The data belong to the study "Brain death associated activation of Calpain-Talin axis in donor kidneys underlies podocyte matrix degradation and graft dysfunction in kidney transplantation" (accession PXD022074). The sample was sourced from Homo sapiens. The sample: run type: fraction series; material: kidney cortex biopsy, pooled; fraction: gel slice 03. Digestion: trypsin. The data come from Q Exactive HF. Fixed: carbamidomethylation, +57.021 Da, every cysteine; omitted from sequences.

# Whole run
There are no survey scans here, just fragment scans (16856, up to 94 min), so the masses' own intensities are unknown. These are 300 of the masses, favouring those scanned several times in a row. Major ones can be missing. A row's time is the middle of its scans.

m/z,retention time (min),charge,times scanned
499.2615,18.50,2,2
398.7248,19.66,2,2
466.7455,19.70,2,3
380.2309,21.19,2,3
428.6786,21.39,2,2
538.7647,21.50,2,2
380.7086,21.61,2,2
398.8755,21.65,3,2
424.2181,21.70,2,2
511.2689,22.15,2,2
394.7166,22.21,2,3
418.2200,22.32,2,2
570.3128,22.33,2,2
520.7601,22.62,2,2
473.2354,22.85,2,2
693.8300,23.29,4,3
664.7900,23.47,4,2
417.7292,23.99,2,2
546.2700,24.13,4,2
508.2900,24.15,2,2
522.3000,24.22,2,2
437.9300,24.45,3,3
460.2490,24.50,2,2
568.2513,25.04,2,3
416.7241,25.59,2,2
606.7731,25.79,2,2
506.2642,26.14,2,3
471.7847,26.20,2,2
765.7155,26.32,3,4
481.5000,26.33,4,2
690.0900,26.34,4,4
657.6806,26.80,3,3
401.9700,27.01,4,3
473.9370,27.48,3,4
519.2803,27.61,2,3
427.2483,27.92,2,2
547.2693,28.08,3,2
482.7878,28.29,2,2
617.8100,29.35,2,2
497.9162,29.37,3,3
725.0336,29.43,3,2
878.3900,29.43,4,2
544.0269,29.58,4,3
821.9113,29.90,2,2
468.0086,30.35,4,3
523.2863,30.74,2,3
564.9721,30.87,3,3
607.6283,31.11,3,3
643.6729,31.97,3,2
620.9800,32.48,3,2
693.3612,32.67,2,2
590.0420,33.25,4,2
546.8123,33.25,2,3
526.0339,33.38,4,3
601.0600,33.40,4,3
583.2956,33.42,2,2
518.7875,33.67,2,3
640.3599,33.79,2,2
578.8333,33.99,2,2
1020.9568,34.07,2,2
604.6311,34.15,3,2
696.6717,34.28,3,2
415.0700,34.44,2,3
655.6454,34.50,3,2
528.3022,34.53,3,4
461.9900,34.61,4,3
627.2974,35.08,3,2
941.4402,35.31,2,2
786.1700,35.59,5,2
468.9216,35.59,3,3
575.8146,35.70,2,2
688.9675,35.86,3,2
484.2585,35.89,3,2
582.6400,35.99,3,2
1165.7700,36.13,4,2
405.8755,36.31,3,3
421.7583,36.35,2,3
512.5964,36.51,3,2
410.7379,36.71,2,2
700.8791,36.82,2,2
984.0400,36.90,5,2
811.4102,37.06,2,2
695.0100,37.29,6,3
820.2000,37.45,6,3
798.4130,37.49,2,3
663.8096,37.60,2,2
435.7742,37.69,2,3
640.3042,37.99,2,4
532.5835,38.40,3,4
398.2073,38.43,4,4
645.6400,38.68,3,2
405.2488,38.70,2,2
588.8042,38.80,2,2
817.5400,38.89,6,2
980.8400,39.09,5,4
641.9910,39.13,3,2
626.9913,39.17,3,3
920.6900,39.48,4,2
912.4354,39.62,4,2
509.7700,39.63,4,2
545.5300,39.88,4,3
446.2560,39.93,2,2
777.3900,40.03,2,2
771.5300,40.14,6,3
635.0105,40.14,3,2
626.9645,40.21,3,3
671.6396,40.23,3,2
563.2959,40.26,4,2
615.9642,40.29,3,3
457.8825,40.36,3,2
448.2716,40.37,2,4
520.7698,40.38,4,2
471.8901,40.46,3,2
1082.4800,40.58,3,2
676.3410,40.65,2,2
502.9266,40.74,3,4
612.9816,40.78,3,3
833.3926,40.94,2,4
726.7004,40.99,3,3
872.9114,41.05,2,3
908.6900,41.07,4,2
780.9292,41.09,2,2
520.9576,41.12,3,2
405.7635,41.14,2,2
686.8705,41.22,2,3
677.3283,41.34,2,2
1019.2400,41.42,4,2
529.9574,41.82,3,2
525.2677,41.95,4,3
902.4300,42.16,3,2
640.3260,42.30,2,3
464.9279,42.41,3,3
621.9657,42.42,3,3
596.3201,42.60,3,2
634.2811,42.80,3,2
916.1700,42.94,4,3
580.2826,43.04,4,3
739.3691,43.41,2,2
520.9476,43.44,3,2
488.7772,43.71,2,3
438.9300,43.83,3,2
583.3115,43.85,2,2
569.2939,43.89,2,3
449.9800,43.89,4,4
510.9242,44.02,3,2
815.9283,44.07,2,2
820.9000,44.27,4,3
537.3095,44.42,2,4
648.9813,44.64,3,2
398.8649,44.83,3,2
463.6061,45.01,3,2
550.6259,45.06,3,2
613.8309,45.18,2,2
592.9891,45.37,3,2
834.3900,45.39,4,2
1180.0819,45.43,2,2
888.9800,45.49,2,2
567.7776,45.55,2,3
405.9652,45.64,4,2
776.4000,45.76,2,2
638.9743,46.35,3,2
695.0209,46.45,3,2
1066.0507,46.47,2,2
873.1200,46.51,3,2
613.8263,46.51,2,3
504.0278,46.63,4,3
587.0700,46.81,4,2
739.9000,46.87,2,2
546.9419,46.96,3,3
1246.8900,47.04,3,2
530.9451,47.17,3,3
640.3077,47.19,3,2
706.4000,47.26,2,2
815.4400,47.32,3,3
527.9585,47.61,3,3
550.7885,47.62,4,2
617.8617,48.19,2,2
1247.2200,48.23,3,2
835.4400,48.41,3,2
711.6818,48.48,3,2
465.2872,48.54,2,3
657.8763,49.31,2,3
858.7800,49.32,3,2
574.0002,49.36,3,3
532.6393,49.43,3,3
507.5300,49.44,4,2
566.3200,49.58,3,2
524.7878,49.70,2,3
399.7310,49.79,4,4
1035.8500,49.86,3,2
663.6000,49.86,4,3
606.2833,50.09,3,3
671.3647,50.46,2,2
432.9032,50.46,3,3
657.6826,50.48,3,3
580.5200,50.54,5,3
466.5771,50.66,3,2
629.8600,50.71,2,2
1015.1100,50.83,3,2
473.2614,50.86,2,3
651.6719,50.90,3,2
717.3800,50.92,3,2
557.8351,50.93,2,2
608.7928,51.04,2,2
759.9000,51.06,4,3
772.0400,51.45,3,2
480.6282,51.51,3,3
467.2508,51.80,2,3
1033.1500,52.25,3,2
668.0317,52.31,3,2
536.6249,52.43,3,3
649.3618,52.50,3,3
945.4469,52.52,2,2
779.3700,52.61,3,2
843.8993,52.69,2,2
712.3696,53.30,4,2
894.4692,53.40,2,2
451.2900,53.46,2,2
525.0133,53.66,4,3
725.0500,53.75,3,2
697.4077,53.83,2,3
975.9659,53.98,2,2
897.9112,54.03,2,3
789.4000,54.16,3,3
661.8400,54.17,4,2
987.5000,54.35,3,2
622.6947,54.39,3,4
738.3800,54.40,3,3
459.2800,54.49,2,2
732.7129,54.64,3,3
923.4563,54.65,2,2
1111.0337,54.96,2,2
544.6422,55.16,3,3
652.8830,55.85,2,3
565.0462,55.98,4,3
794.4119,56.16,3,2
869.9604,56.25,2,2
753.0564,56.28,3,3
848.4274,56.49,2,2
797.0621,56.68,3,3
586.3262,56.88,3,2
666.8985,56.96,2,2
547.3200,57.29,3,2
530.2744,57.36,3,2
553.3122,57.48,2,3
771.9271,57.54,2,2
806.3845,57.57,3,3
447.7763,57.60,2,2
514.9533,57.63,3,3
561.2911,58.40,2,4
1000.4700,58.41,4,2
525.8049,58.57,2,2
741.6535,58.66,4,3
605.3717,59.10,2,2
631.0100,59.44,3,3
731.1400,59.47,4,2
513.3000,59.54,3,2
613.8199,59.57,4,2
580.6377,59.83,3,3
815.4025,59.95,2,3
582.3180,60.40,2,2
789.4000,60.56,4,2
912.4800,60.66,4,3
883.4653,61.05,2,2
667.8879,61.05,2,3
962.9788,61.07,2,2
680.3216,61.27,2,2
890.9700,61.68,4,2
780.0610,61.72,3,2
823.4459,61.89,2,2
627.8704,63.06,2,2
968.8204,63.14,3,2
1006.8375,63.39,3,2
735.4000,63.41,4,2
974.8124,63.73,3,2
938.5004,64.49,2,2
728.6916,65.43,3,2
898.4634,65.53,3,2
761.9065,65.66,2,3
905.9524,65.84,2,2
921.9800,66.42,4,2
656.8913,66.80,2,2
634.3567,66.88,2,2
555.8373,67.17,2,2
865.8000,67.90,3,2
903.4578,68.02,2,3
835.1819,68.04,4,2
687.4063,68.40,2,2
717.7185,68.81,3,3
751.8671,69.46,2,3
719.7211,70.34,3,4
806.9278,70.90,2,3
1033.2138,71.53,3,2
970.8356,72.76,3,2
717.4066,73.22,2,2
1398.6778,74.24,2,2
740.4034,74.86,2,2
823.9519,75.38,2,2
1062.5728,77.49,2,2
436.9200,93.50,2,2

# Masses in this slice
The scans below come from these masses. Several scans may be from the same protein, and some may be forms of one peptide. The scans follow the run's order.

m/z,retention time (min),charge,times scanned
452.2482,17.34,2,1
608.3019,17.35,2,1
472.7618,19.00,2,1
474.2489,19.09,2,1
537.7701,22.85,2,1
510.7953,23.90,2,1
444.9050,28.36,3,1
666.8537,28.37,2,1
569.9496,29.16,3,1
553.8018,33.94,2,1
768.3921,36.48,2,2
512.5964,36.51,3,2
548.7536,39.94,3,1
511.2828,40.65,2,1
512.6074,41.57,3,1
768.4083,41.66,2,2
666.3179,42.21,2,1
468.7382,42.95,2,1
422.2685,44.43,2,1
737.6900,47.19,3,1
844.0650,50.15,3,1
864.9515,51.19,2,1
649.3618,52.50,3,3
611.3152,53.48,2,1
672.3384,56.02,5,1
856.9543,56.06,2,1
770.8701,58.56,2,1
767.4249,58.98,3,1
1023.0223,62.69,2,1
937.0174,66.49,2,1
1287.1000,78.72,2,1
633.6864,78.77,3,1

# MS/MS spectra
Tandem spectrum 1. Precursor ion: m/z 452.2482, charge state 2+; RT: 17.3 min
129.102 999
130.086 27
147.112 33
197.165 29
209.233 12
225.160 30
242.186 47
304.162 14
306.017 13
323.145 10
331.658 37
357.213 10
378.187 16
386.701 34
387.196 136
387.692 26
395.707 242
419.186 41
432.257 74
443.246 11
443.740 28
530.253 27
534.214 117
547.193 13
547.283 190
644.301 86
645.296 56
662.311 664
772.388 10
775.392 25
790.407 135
Candidates, best first: {"LKDDREK": "very high"}
Protein: Cytoplasmic dynein 1 heavy chain 1 (DYNC1H1, Q14204)
Assigned peaks:
* 129.102 = y1-H2O
* 130.086 = y1-NH3
* 147.112 = y1
* 225.160 = b2-NH3
* 242.186 = b2
* 323.145 = y5-NH3 2+
* 331.658 = y5 2+
* 357.213 = b3
* 386.701 = y6-H2O 2+
* 387.196 = y6-NH3 2+
* 395.707 = y6 2+
* 432.257 = y3
* 443.246 = precursor-H2O 2+
* 530.253 = y4-NH3
* 547.283 = y4
* 644.301 = y5-H2O
* 662.311 = y5
* 772.388 = y6-H2O
* 790.407 = y6

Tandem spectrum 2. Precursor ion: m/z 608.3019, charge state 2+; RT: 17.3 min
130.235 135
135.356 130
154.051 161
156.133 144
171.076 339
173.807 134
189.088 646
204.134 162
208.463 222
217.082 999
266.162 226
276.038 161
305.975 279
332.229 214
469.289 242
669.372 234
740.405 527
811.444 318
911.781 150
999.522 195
Candidates, best first: {"SESTAAAEHKGK": "very high"}
Protein: Phosphoenolpyruvate carboxykinase [GTP], mitochondrial (PCK2, Q16822)
Assigned peaks:
* 189.088 = a2
* 204.134 = y2
* 217.082 = b2
* 266.162 = internal HK
* 332.229 = y3
* 469.289 = y4
* 669.372 = y6
* 740.405 = y7
* 811.444 = y8
* 999.522 = y10

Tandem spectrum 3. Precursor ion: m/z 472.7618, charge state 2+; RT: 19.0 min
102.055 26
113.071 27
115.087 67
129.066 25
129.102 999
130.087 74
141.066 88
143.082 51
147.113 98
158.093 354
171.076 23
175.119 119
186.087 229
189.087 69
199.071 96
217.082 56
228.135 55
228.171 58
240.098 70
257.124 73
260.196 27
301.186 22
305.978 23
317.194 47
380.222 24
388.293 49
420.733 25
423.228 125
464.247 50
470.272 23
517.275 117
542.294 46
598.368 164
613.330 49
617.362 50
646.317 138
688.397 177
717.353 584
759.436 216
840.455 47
Candidates, best first: {"NAAANDKLK": "very high"}
Protein: Cytoplasmic dynein 1 heavy chain 1 (DYNC1H1, Q14204)
Assigned peaks:
* 129.102 = y1-H2O
* 130.087 = y1-NH3
* 147.113 = y1
* 158.093 = a2
* 186.087 = b2
* 240.098 = b3-NH3
* 257.124 = b3
* 260.196 = y2
* 380.222 = y7 2+
* 388.293 = y3
* 464.247 = precursor-NH3 2+
* 617.362 = y5
* 688.397 = y6
* 759.436 = y7

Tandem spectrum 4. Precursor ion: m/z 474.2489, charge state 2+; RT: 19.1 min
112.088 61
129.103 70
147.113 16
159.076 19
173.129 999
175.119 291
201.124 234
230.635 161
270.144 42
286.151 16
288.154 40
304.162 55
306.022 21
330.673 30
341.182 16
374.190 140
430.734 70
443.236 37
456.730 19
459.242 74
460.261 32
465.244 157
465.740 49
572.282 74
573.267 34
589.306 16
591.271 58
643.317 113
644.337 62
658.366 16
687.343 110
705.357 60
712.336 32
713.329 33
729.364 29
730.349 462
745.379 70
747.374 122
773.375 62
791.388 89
Candidates, best first: {"SLSAERER": "very high"}
Protein: Cytoplasmic dynein 1 heavy chain 1 (DYNC1H1, Q14204)
Assigned peaks:
* 112.088 = Imm-R-NH3
* 159.076 = internal SA
* 173.129 = a2
* 175.119 = y1
* 201.124 = b2
* 270.144 = b3-H2O
* 286.151 = y2-H2O
* 288.154 = b3
* 304.162 = y2
* 330.673 = y5 2+
* 341.182 = b4-H2O
* 374.190 = y6 2+
* 430.734 = y7 2+
* 443.236 = y3-NH3
* 460.261 = y3
* 465.244 = precursor-H2O 2+
* 465.740 = precursor-NH3 2+
* 572.282 = y4-NH3
* 589.306 = y4
* 643.317 = y5-NH3
* 644.337 = b6
* 729.364 = y6-H2O
* 730.349 = y6-NH3
* 745.379 = a7
* 747.374 = y6
* 773.375 = b7

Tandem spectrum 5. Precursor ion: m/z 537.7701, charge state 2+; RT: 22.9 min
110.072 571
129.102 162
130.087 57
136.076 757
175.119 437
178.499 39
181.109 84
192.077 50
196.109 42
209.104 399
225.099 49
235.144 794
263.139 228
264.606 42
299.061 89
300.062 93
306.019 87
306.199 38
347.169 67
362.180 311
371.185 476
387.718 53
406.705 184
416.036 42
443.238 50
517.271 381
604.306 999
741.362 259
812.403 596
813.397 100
Candidates, best first: {"YVAHSGIGDR": "very high"}
Protein: Inter-alpha-trypsin inhibitor heavy chain H5 (ITIH5, Q86UX2)
Assigned peaks:
* 110.072 = Imm-H
* 136.076 = Imm-Y
* 175.119 = y1
* 181.109 = internal AH-CO
* 209.104 = internal AH
* 225.099 = internal HS
* 235.144 = a2
* 263.139 = b2
* 347.169 = y3
* 362.180 = y7-H2O 2+
* 371.185 = y7 2+
* 406.705 = y8 2+
* 517.271 = y5
* 604.306 = y6
* 741.362 = y7
* 812.403 = y8

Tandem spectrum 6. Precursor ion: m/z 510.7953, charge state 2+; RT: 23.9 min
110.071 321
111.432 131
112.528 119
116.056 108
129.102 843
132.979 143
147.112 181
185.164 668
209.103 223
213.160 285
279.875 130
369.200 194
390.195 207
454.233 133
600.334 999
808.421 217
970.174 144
Candidates, best first: {"IVAHPLNEK": "very high"}
Protein: DmX-like protein 1 (DMXL1, Q9Y485)
Assigned peaks:
* 110.071 = Imm-H
* 129.102 = y1-H2O
* 147.112 = y1
* 185.164 = a2
* 209.103 = internal AH
* 213.160 = b2
* 369.200 = y6 2+
* 390.195 = y3
* 600.334 = y5
* 808.421 = y7

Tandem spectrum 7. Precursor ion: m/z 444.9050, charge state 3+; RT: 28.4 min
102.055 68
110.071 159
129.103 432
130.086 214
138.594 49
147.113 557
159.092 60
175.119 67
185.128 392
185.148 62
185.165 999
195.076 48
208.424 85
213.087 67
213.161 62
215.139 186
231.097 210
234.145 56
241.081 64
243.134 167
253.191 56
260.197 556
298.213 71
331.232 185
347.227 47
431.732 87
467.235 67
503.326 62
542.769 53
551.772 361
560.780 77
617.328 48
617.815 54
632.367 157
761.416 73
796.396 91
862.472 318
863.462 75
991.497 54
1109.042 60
Candidates, best first: {"VIEETEERLSK": "very high"}
Protein: Epiplakin (EPPK1, P58107)
Assigned peaks:
* 102.055 = Imm-E
* 129.103 = y1-H2O
* 130.086 = y1-NH3
* 147.113 = y1
* 185.165 = a2
* 213.087 = internal ET-H2O
* 213.161 = b2
* 215.139 = internal IE-CO
* 231.097 = internal ET
* 234.145 = y2
* 243.134 = internal IE
* 347.227 = y3
* 431.732 = y7 2+
* 503.326 = y4
* 551.772 = y9-H2O 2+
* 560.780 = y9 2+
* 617.328 = y10 2+
* 632.367 = y5
* 761.416 = y6
* 862.472 = y7
* 991.497 = y8

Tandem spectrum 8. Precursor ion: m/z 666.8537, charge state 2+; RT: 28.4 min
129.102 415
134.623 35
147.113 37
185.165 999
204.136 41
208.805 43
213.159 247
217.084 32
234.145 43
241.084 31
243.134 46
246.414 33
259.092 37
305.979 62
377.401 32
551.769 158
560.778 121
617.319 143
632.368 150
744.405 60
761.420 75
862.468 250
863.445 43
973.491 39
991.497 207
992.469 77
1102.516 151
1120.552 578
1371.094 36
The same neutral mass as scan 7, in a different charge state and at about the same time. Shared peaks include that scan's y1, y2, y5, y6, y7, y8, y9 2+ and y10 2+.
Candidates, best first: {"VIEETEERLSK": "very high"}
Protein: Epiplakin (EPPK1, P58107)
Assigned peaks:
* 129.102 = y1-H2O
* 147.113 = y1
* 185.165 = a2
* 213.159 = b2
* 234.145 = y2
* 241.084 = internal EE-H2O
* 243.134 = internal IE
* 259.092 = internal EE
* 551.769 = y9-H2O 2+
* 560.778 = y9 2+
* 617.319 = y10 2+
* 632.368 = y5
* 761.420 = y6
* 862.468 = y7
* 973.491 = y8-H2O
* 991.497 = y8
* 1120.552 = y9

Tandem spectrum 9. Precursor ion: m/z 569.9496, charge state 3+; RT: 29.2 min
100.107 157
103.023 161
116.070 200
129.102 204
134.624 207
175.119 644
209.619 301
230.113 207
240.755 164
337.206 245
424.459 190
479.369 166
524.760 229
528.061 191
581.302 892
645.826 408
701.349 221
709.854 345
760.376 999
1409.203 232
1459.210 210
Candidates, best first: {"STTQELMEDDRVKR": "very high"}
Protein: Epiplakin (EPPK1, P58107)
Assigned peaks:
* 175.119 = y1
* 230.113 = internal TQ
* 337.206 = y5 2+
* 524.760 = y8 2+
* 581.302 = y9 2+
* 645.826 = y10 2+
* 701.349 = y11-NH3 2+
* 709.854 = y11 2+
* 760.376 = y12 2+

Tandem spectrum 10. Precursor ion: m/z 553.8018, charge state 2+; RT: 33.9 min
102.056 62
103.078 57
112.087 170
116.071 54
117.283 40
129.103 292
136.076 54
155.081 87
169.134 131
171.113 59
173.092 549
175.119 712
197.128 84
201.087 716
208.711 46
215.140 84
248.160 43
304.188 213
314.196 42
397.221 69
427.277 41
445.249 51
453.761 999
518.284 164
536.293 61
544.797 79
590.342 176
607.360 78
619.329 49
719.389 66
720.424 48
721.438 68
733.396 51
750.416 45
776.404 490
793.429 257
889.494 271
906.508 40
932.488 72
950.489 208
Candidates, best first: {"AELGEYIRR": "very high"}
Protein: Cytoplasmic dynein 1 heavy chain 1 (DYNC1H1, Q14204)
Assigned peaks:
* 102.056 = Imm-E
* 112.087 = Imm-R-NH3
* 136.076 = Imm-Y
* 171.113 = internal LG
* 173.092 = a2
* 175.119 = y1
* 201.087 = b2
* 304.188 = y4 2+
* 314.196 = y2-NH3
* 397.221 = y6 2+
* 427.277 = y3-NH3
* 445.249 = y7-NH3 2+
* 453.761 = y7 2+
* 518.284 = y8 2+
* 544.797 = precursor-H2O 2+
* 590.342 = y4-NH3
* 607.360 = y4
* 719.389 = y5-NH3
* 776.404 = y6-NH3
* 793.429 = y6
* 889.494 = y7-NH3
* 906.508 = y7
* 932.488 = b8

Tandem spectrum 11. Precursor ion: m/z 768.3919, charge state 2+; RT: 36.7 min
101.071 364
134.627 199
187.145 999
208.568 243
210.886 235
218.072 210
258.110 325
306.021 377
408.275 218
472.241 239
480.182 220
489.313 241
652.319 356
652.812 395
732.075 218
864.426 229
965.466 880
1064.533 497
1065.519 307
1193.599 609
Candidates, best first: {"TLQEVTEMDSVKR": "high"}
Protein: Epiplakin (EPPK1, P58107)
Assigned peaks:
* 101.071 = Imm-Q
* 187.145 = a2
* 258.110 = internal QE
* 472.241 = b4
* 489.313 = y4
* 652.319 = y11-H2O 2+
* 652.812 = y11-NH3 2+
* 864.426 = y7
* 965.466 = y8
* 1064.533 = y9
* 1193.599 = y10

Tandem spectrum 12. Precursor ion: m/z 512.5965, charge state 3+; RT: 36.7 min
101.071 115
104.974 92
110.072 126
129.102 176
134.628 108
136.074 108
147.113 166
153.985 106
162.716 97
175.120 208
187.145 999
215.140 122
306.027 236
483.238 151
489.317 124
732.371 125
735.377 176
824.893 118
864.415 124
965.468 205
Same neutral mass as scan 11, at another charge and at about the same time. Shared peaks include scan 11's y4, y7 and y8.
Candidates, best first: {"TLQEVTEMDSVKR": "very high"}
Protein: Epiplakin (EPPK1, P58107)
Assigned peaks:
* 101.071 = Imm-Q
* 175.120 = y1
* 187.145 = a2
* 215.140 = b2
* 483.238 = y8 2+
* 489.317 = y4
* 735.377 = y6
* 864.415 = y7
* 965.468 = y8

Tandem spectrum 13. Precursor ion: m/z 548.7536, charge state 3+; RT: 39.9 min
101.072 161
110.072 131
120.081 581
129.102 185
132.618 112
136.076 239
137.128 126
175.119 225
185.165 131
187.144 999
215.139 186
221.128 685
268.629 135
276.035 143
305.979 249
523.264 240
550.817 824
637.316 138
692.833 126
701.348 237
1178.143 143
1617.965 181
Candidates, best first: unassigned

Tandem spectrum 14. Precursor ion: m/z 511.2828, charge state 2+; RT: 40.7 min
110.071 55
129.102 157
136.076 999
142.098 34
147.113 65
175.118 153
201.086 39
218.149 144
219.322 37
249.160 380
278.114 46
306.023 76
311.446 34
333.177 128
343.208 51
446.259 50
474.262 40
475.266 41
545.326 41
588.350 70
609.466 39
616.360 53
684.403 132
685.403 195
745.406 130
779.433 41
Candidates, best first: {"LYEAVIDAK": "very high"}
Protein: DmX-like protein 1 (DMXL1, Q9Y485)
Assigned peaks:
* 129.102 = y1-H2O
* 136.076 = Imm-Y
* 147.113 = y1
* 201.086 = internal EA
* 218.149 = y2
* 249.160 = a2
* 333.177 = y3
* 446.259 = y4
* 545.326 = y5
* 616.360 = y6
* 745.406 = y7

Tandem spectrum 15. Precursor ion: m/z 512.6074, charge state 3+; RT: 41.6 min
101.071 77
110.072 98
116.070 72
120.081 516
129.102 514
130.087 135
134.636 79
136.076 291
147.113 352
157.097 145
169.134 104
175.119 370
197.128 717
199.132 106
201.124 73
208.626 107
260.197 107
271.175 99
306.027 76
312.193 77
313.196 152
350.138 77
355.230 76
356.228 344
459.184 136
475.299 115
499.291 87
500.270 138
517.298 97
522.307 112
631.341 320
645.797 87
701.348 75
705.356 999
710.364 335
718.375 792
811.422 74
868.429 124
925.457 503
Candidates, best first: {"KAGVFSDLSNQELK": "very high"}
Protein: Diamine oxidase [copper-containing] (AOC1, P19801)
Assigned peaks:
* 101.071 = Imm-Q
* 120.081 = b3-H2O 2+
* 129.102 = y1-H2O
* 130.087 = y1-NH3
* 147.113 = y1
* 157.097 = internal GV
* 201.124 = internal LS
* 260.197 = y2
* 350.138 = internal FSD
* 356.228 = b4
* 459.184 = internal SNQE
* 499.291 = y4-H2O
* 500.270 = y4-NH3
* 517.298 = y4
* 631.341 = y5
* 701.348 = y6-NH3
* 705.356 = b7
* 718.375 = y6

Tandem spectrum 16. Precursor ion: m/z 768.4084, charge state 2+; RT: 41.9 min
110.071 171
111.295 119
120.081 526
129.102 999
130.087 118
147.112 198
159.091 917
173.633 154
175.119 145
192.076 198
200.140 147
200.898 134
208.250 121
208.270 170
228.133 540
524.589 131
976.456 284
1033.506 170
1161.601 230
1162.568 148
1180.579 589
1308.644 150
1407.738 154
Candidates, best first: {"KAGVFSDLSNQELK": "high"}
Protein: Diamine oxidase [copper-containing] (AOC1, P19801)
Assigned peaks:
* 120.081 = Imm-F
* 129.102 = y1-H2O
* 130.087 = y1-NH3
* 147.112 = y1
* 200.140 = b2
* 228.133 = internal AGV
* 1033.506 = y9
* 1162.568 = y10-H2O
* 1180.579 = y10
* 1407.738 = y13

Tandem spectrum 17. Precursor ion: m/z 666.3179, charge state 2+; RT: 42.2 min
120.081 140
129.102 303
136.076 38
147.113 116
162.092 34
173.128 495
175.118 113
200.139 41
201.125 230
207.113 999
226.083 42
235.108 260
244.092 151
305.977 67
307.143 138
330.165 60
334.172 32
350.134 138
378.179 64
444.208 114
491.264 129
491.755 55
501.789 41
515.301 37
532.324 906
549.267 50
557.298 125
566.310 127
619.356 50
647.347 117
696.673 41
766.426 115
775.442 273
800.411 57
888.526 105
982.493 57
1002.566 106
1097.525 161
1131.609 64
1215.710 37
Candidates, best first: {"SFDSEFKLACK": "very high"}
Protein: Cytoplasmic dynein 1 heavy chain 1 (DYNC1H1, Q14204)
Assigned peaks:
* 120.081 = Imm-F
* 129.102 = y1-H2O
* 147.113 = y1
* 207.113 = a2
* 235.108 = b2
* 307.143 = y2
* 350.134 = b3
* 378.179 = y3
* 491.264 = y4
* 491.755 = y8 2+
* 549.267 = y9 2+
* 619.356 = y5
* 766.426 = y6
* 982.493 = y8
* 1097.525 = y9
Looks chimeric with: TVENIKDPLFR, 2+, precursor 666.37. Ions: y1 175.118, b2 201.125, b3 330.165, b4 444.208, y4 532.324, y5 647.347, y6 775.442, b7 800.411, y7 888.526, y8 1002.566, y9 1131.609

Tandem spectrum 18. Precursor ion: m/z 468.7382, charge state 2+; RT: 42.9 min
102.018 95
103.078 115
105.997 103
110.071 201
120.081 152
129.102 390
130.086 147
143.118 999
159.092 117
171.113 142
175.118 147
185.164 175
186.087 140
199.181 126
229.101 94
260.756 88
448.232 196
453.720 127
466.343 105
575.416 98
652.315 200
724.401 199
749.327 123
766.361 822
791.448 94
Candidates, best first: {"AVNGFSWR": "very high"}
Protein: DmX-like protein 1 (DMXL1, Q9Y485)
Assigned peaks:
* 120.081 = Imm-F
* 143.118 = a2
* 159.092 = Imm-W
* 171.113 = b2
* 175.118 = y1
* 448.232 = y3
* 652.315 = y5
* 749.327 = y6-NH3
* 766.361 = y6

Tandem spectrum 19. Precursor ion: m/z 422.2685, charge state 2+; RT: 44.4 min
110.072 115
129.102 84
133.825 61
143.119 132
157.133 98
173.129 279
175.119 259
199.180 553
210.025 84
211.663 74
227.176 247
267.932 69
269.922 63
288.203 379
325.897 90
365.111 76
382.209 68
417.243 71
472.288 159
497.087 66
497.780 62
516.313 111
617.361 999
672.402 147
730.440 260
Candidates, best first: {"ILTVELR": "very high"}
Protein: DmX-like protein 1 (DMXL1, Q9Y485)
Assigned peaks:
* 175.119 = y1
* 199.180 = a2
* 227.176 = b2
* 288.203 = y2
* 417.243 = y3
* 516.313 = y4
* 617.361 = y5
* 730.440 = y6

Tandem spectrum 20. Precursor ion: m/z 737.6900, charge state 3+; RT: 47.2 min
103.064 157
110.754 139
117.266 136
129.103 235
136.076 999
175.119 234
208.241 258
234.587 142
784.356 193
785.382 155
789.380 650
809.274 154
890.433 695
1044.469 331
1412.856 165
Candidates, best first: {"M(ox)TSHPTLPYYLTGAQDGSVR via the M+1 peak": "low", "MTSHP(ox)TLPYYLTGAQDGSVR via the M+1 peak": "very low"}
The doubt is over which residue is modified.
Protein: DmX-like protein 1 (DMXL1, Q9Y485)
Assigned peaks (best match):
* 136.076 = Imm-Y
* 175.119 = y1
* 784.356 = b7
* 789.380 = y8
* 890.433 = y9
* 1044.469 = b9

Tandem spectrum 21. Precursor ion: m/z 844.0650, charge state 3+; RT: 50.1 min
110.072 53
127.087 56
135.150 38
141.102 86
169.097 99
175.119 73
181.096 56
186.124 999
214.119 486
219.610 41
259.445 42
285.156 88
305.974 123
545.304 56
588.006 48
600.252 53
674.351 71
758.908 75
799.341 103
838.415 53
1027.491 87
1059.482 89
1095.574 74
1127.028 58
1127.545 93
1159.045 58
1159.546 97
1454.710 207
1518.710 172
Candidates, best first: {"NVAQYNANHPDFPM(ox)QIEQLER": "high"}
Protein: Cytoplasmic dynein 1 heavy chain 1 (DYNC1H1, Q14204)
Assigned peaks:
* 110.072 = Imm-H
* 175.119 = y1
* 186.124 = a2
* 214.119 = b2
* 285.156 = b3
* 545.304 = y4
* 674.351 = y5
* 799.341 = b14-H2O 2+
* 1027.491 = y17-CH4SO 2+
* 1059.482 = y17 2+
* 1095.574 = y9-CH4SO
* 1159.045 = y19 2+
* 1159.546 = y19 2+ M+1
* 1518.710 = y12

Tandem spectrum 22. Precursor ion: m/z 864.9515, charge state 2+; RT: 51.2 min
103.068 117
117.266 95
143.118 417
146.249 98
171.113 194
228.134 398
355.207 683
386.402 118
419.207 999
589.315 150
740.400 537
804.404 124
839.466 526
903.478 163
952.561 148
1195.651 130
Candidates, best first: {"AVGLEDQIVSQGIPM(ox)R": "high"}
Protein: Kynurenine 3-monooxygenase (KMO, O15229)
Assigned peaks:
* 143.118 = a2
* 171.113 = b2
* 228.134 = b3
* 355.207 = y3-CH4SO
* 419.207 = y3
* 589.315 = y5
* 740.400 = y7-CH4SO
* 804.404 = y7
* 903.478 = y8
* 952.561 = y9-CH4SO
* 1195.651 = y11-CH4SO

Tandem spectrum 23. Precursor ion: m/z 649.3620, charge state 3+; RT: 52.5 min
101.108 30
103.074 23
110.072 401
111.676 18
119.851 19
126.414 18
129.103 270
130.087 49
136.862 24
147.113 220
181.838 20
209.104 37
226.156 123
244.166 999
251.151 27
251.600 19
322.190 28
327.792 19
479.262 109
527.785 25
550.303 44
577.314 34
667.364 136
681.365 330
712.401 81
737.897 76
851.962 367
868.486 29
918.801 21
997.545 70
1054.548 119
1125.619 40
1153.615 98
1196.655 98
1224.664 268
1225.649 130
Candidates, best first: {"ALERLEGVEGVAHIIDPK": "very high"}
Protein: Cytoplasmic dynein 1 heavy chain 1 (DYNC1H1, Q14204)
Assigned peaks:
* 101.108 = Imm-K
* 110.072 = Imm-H
* 129.103 = y1-H2O
* 130.087 = y1-NH3
* 147.113 = y1
* 209.104 = internal AH
* 226.156 = y2-H2O
* 244.166 = y2
* 251.151 = internal HI
* 322.190 = internal AHI
* 479.262 = internal HIID
* 527.785 = b10 2+
* 577.314 = b11 2+
* 681.365 = b13 2+
* 712.401 = b6
* 737.897 = b14 2+
* 851.962 = b16 2+
* 868.486 = b8
* 997.545 = b9
* 1054.548 = b10
* 1153.615 = b11
* 1224.664 = b12

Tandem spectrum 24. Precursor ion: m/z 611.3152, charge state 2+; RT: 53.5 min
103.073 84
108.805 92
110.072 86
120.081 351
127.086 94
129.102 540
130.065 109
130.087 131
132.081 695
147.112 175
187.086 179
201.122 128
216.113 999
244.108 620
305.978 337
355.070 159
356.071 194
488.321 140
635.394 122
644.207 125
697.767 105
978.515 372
Candidates, best first: {"GWDDLFNKVK": "moderate"}
Protein: Cytoplasmic dynein 1 heavy chain 1 (DYNC1H1, Q14204), if the peptide is right
Assigned peaks:
* 120.081 = Imm-F
* 129.102 = y1-H2O
* 130.087 = y1-NH3
* 147.112 = y1
* 216.113 = a2
* 244.108 = b2
* 488.321 = y4
* 635.394 = y5
* 978.515 = y8

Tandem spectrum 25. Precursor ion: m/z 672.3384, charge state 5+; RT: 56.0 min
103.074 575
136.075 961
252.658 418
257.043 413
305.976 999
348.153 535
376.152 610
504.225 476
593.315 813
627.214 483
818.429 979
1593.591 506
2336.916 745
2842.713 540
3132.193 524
Candidates, best first: {"M(ox)DLEKPNYIVPDYMPVVYDKLPQPPSHR": "low"}
Protein: Cytoplasmic dynein 1 heavy chain 1 (DYNC1H1, Q14204), if the peptide is right
Assigned peaks:
* 136.075 = Imm-Y
* 348.153 = a3
* 376.152 = b3
* 504.225 = b8 2+
* 593.315 = y5
* 818.429 = y7

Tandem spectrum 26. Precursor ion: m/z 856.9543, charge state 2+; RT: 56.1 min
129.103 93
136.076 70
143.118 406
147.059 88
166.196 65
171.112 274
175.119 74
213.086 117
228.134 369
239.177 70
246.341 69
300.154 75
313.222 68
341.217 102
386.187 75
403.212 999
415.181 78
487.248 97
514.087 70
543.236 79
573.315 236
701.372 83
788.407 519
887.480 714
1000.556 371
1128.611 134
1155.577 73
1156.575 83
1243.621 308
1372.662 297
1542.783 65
Against scan 22, this peptide measures about 15.99 Da lighter. Recurring here: that scan's b2 and b3. Moved by the same mass: that scan's y3 to 403.212, y5 to 573.315, y7 to 788.407, y8 to 887.480.
Candidates, best first: {"AVGLEDQIVSQGIPMR": "very high"}
Protein: Kynurenine 3-monooxygenase (KMO, O15229)
Assigned peaks:
* 143.118 = a2
* 171.112 = b2
* 175.119 = y1
* 228.134 = b3
* 300.154 = internal GLE
* 313.222 = a4
* 341.217 = b4
* 386.187 = y3-NH3
* 403.212 = y3
* 415.181 = internal GLED
* 573.315 = y5
* 701.372 = y6
* 788.407 = y7
* 887.480 = y8
* 1000.556 = y9
* 1128.611 = y10
* 1542.783 = y14

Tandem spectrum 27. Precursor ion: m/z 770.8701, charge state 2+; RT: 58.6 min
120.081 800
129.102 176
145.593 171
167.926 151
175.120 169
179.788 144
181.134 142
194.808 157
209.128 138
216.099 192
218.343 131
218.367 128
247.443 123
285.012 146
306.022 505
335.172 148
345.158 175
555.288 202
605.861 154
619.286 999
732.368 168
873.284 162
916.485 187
Candidates, best first: {"NTFMMIALPNM(ox)NK": "high"}
Protein: Kynurenine 3-monooxygenase (KMO, O15229)
Assigned peaks:
* 120.081 = Imm-F
* 129.102 = y1-H2O
* 216.099 = b2
* 335.172 = a3
* 345.158 = b3-H2O
* 555.288 = y5-CH4SO
* 619.286 = y5
* 732.368 = y6
* 916.485 = y8

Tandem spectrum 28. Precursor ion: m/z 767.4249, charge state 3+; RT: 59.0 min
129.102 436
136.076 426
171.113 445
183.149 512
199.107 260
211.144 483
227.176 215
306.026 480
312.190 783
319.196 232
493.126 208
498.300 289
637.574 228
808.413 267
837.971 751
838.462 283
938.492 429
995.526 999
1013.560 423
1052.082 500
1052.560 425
Candidates, best first: {"TPLLSDIRIDYPPSSVVQATK": "high"}
Protein: Inter-alpha-trypsin inhibitor heavy chain H5 (ITIH5, Q86UX2)
Assigned peaks:
* 129.102 = y1-H2O
* 136.076 = Imm-Y
* 171.113 = a2
* 199.107 = b2
* 312.190 = b3
* 319.196 = y3
* 498.300 = internal DIRI
* 938.492 = y17 2+
* 1013.560 = y10

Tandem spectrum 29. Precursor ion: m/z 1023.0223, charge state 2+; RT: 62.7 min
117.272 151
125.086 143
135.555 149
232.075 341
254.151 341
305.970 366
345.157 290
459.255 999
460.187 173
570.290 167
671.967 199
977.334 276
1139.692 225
Candidates, best first: {"ACLWGTGCVAGVLLQPSGAK": "low"}
Protein: Epiplakin (EPPK1, P58107), if the peptide is right
Assigned peaks:
* 232.075 = b2
* 345.157 = b3
* 459.255 = y5
* 570.290 = y6-NH3
* 1139.692 = y12

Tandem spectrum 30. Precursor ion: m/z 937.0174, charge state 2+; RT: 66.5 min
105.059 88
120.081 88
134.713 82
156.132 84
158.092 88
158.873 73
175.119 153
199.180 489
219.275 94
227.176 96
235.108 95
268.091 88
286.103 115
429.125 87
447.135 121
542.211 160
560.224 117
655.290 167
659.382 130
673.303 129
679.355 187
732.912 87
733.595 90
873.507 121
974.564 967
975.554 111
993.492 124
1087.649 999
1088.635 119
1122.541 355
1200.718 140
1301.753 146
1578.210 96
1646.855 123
Candidates, best first: {"ILDDDTIITTLENLKR": "very high"}
Protein: Cytoplasmic dynein 1 heavy chain 1 (DYNC1H1, Q14204)
Assigned peaks:
* 158.092 = y1-NH3
* 175.119 = y1
* 199.180 = a2
* 227.176 = b2
* 447.135 = internal DDDT
* 655.290 = b6-H2O
* 659.382 = y5
* 673.303 = b6
* 873.507 = y7
* 974.564 = y8
* 1087.649 = y9
* 1200.718 = y10
* 1301.753 = y11
* 1646.855 = y14

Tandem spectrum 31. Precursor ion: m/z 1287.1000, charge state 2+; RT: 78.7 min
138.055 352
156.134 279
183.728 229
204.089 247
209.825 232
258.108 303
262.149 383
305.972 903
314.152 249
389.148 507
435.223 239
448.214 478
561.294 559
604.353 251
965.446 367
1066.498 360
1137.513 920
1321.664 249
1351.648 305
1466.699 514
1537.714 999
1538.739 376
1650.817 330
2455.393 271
Candidates, best first: {"MEQMSLMALADTIATTSTDIGESR via the M+1 peak": "high"}
Protein: DmX-like protein 1 (DMXL1, Q9Y485)
Assigned peaks:
* 258.108 = internal EQ
* 262.149 = y2
* 389.148 = b3
* 448.214 = y4
* 561.294 = y5
* 965.446 = y9
* 1066.498 = y10
* 1137.513 = y11
* 1351.648 = y13
* 1466.699 = y14
* 1537.714 = y15
* 1650.817 = y16

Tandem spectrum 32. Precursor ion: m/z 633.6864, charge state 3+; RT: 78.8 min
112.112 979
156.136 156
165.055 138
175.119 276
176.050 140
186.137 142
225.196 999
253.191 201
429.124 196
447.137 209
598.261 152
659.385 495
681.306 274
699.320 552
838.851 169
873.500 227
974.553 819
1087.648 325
Compared with scan 30, this peptide measures about 26.02 Da heavier. Recurring here: that scan's y1, y5 and y9. Moved by the same mass: scan 30's b2 to 253.191, b6 to 699.320.
Candidates, best first: {"(+26)-ILDDDTIITTLENLKR": "high"}
Protein: Cytoplasmic dynein 1 heavy chain 1 (DYNC1H1, Q14204)
Assigned peaks:
* 112.112 = a1
* 175.119 = y1
* 225.196 = a2
* 253.191 = b2
* 447.137 = internal DDDT
* 659.385 = y5
* 681.306 = b6-H2O
* 699.320 = b6
* 1087.648 = y9

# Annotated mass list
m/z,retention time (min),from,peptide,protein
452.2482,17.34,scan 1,LKDDREK,DYNC1H1
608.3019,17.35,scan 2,SESTAAAEHKGK,PCK2
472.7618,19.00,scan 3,NAAANDKLK,DYNC1H1
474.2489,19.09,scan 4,SLSAERER,DYNC1H1
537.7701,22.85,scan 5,YVAHSGIGDR,ITIH5
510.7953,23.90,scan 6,IVAHPLNEK,DMXL1
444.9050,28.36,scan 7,VIEETEERLSK,EPPK1
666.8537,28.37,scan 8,VIEETEERLSK,EPPK1
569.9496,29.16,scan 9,STTQELMEDDRVKR,EPPK1
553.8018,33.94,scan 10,AELGEYIRR,DYNC1H1
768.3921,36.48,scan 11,TLQEVTEMDSVKR,EPPK1
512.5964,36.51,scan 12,TLQEVTEMDSVKR,EPPK1
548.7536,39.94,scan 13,unknown,-
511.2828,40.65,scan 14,LYEAVIDAK,DMXL1
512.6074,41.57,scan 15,KAGVFSDLSNQELK,AOC1
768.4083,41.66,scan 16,KAGVFSDLSNQELK,AOC1
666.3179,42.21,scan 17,SFDSEFKLACK,DYNC1H1
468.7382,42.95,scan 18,AVNGFSWR,DMXL1
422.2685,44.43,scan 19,ILTVELR,DMXL1
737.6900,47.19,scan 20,M(ox)TSHPTLPYYLTGAQDGSVR via the M+1 peak (site uncertain),DMXL1
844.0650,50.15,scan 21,NVAQYNANHPDFPM(ox)QIEQLER,DYNC1H1
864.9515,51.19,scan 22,AVGLEDQIVSQGIPM(ox)R,KMO
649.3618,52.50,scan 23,ALERLEGVEGVAHIIDPK,DYNC1H1
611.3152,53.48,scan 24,GWDDLFNKVK (uncertain),"DYNC1H1, if the peptide is right"
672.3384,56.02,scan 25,M(ox)DLEKPNYIVPDYMPVVYDKLPQPPSHR (uncertain),"DYNC1H1, if the peptide is right"
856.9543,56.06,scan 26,AVGLEDQIVSQGIPMR,KMO
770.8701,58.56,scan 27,NTFMMIALPNM(ox)NK,KMO
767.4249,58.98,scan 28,TPLLSDIRIDYPPSSVVQATK,ITIH5
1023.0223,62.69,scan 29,ACLWGTGCVAGVLLQPSGAK (uncertain),"EPPK1, if the peptide is right"
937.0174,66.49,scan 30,ILDDDTIITTLENLKR,DYNC1H1
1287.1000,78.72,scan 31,MEQMSLMALADTIATTSTDIGESR via the M+1 peak,DMXL1
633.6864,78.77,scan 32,(+26)-ILDDDTIITTLENLKR,DYNC1H1

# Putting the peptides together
- Scans 1, 3, 4, 10, 17, 21, 23, 30 and 32: 8 peptides of Cytoplasmic dynein 1 heavy chain 1 (DYNC1H1, Q14204). These scans cover residues 1290-1296, 2240-2257, 2468-2488, 2512-2520, 3233-3241, 3481-3488, 3760-3775 and 4277-4287 of its 4646 residues. Scans 24 and 25 may belong here too.
- Scans 5 and 28: 2 peptides of Inter-alpha-trypsin inhibitor heavy chain H5 (ITIH5, Q86UX2). These scans cover residues 387-396 and 480-500 of its 942 residues.
- Scans 6, 14, 18, 19, 20 and 31: 6 peptides of DmX-like protein 1 (DMXL1, Q9Y485). These scans cover residues 233-240, 772-780, 1504-1527, 2036-2042, 2346-2354 and 2750-2769 of its 3027 residues.
- Scans 7, 8, 9, 11 and 12: 3 peptides of Epiplakin (EPPK1, P58107). These scans cover residues 2205-2218, 2697-2707 and 2742-2754 of its 5088 residues. Scan 29 may belong here too.
- Scans 22, 26 and 27: 2 peptides of Kynurenine 3-monooxygenase (KMO, O15229). These scans cover residues 68-83 and 219-231 of its 486 residues.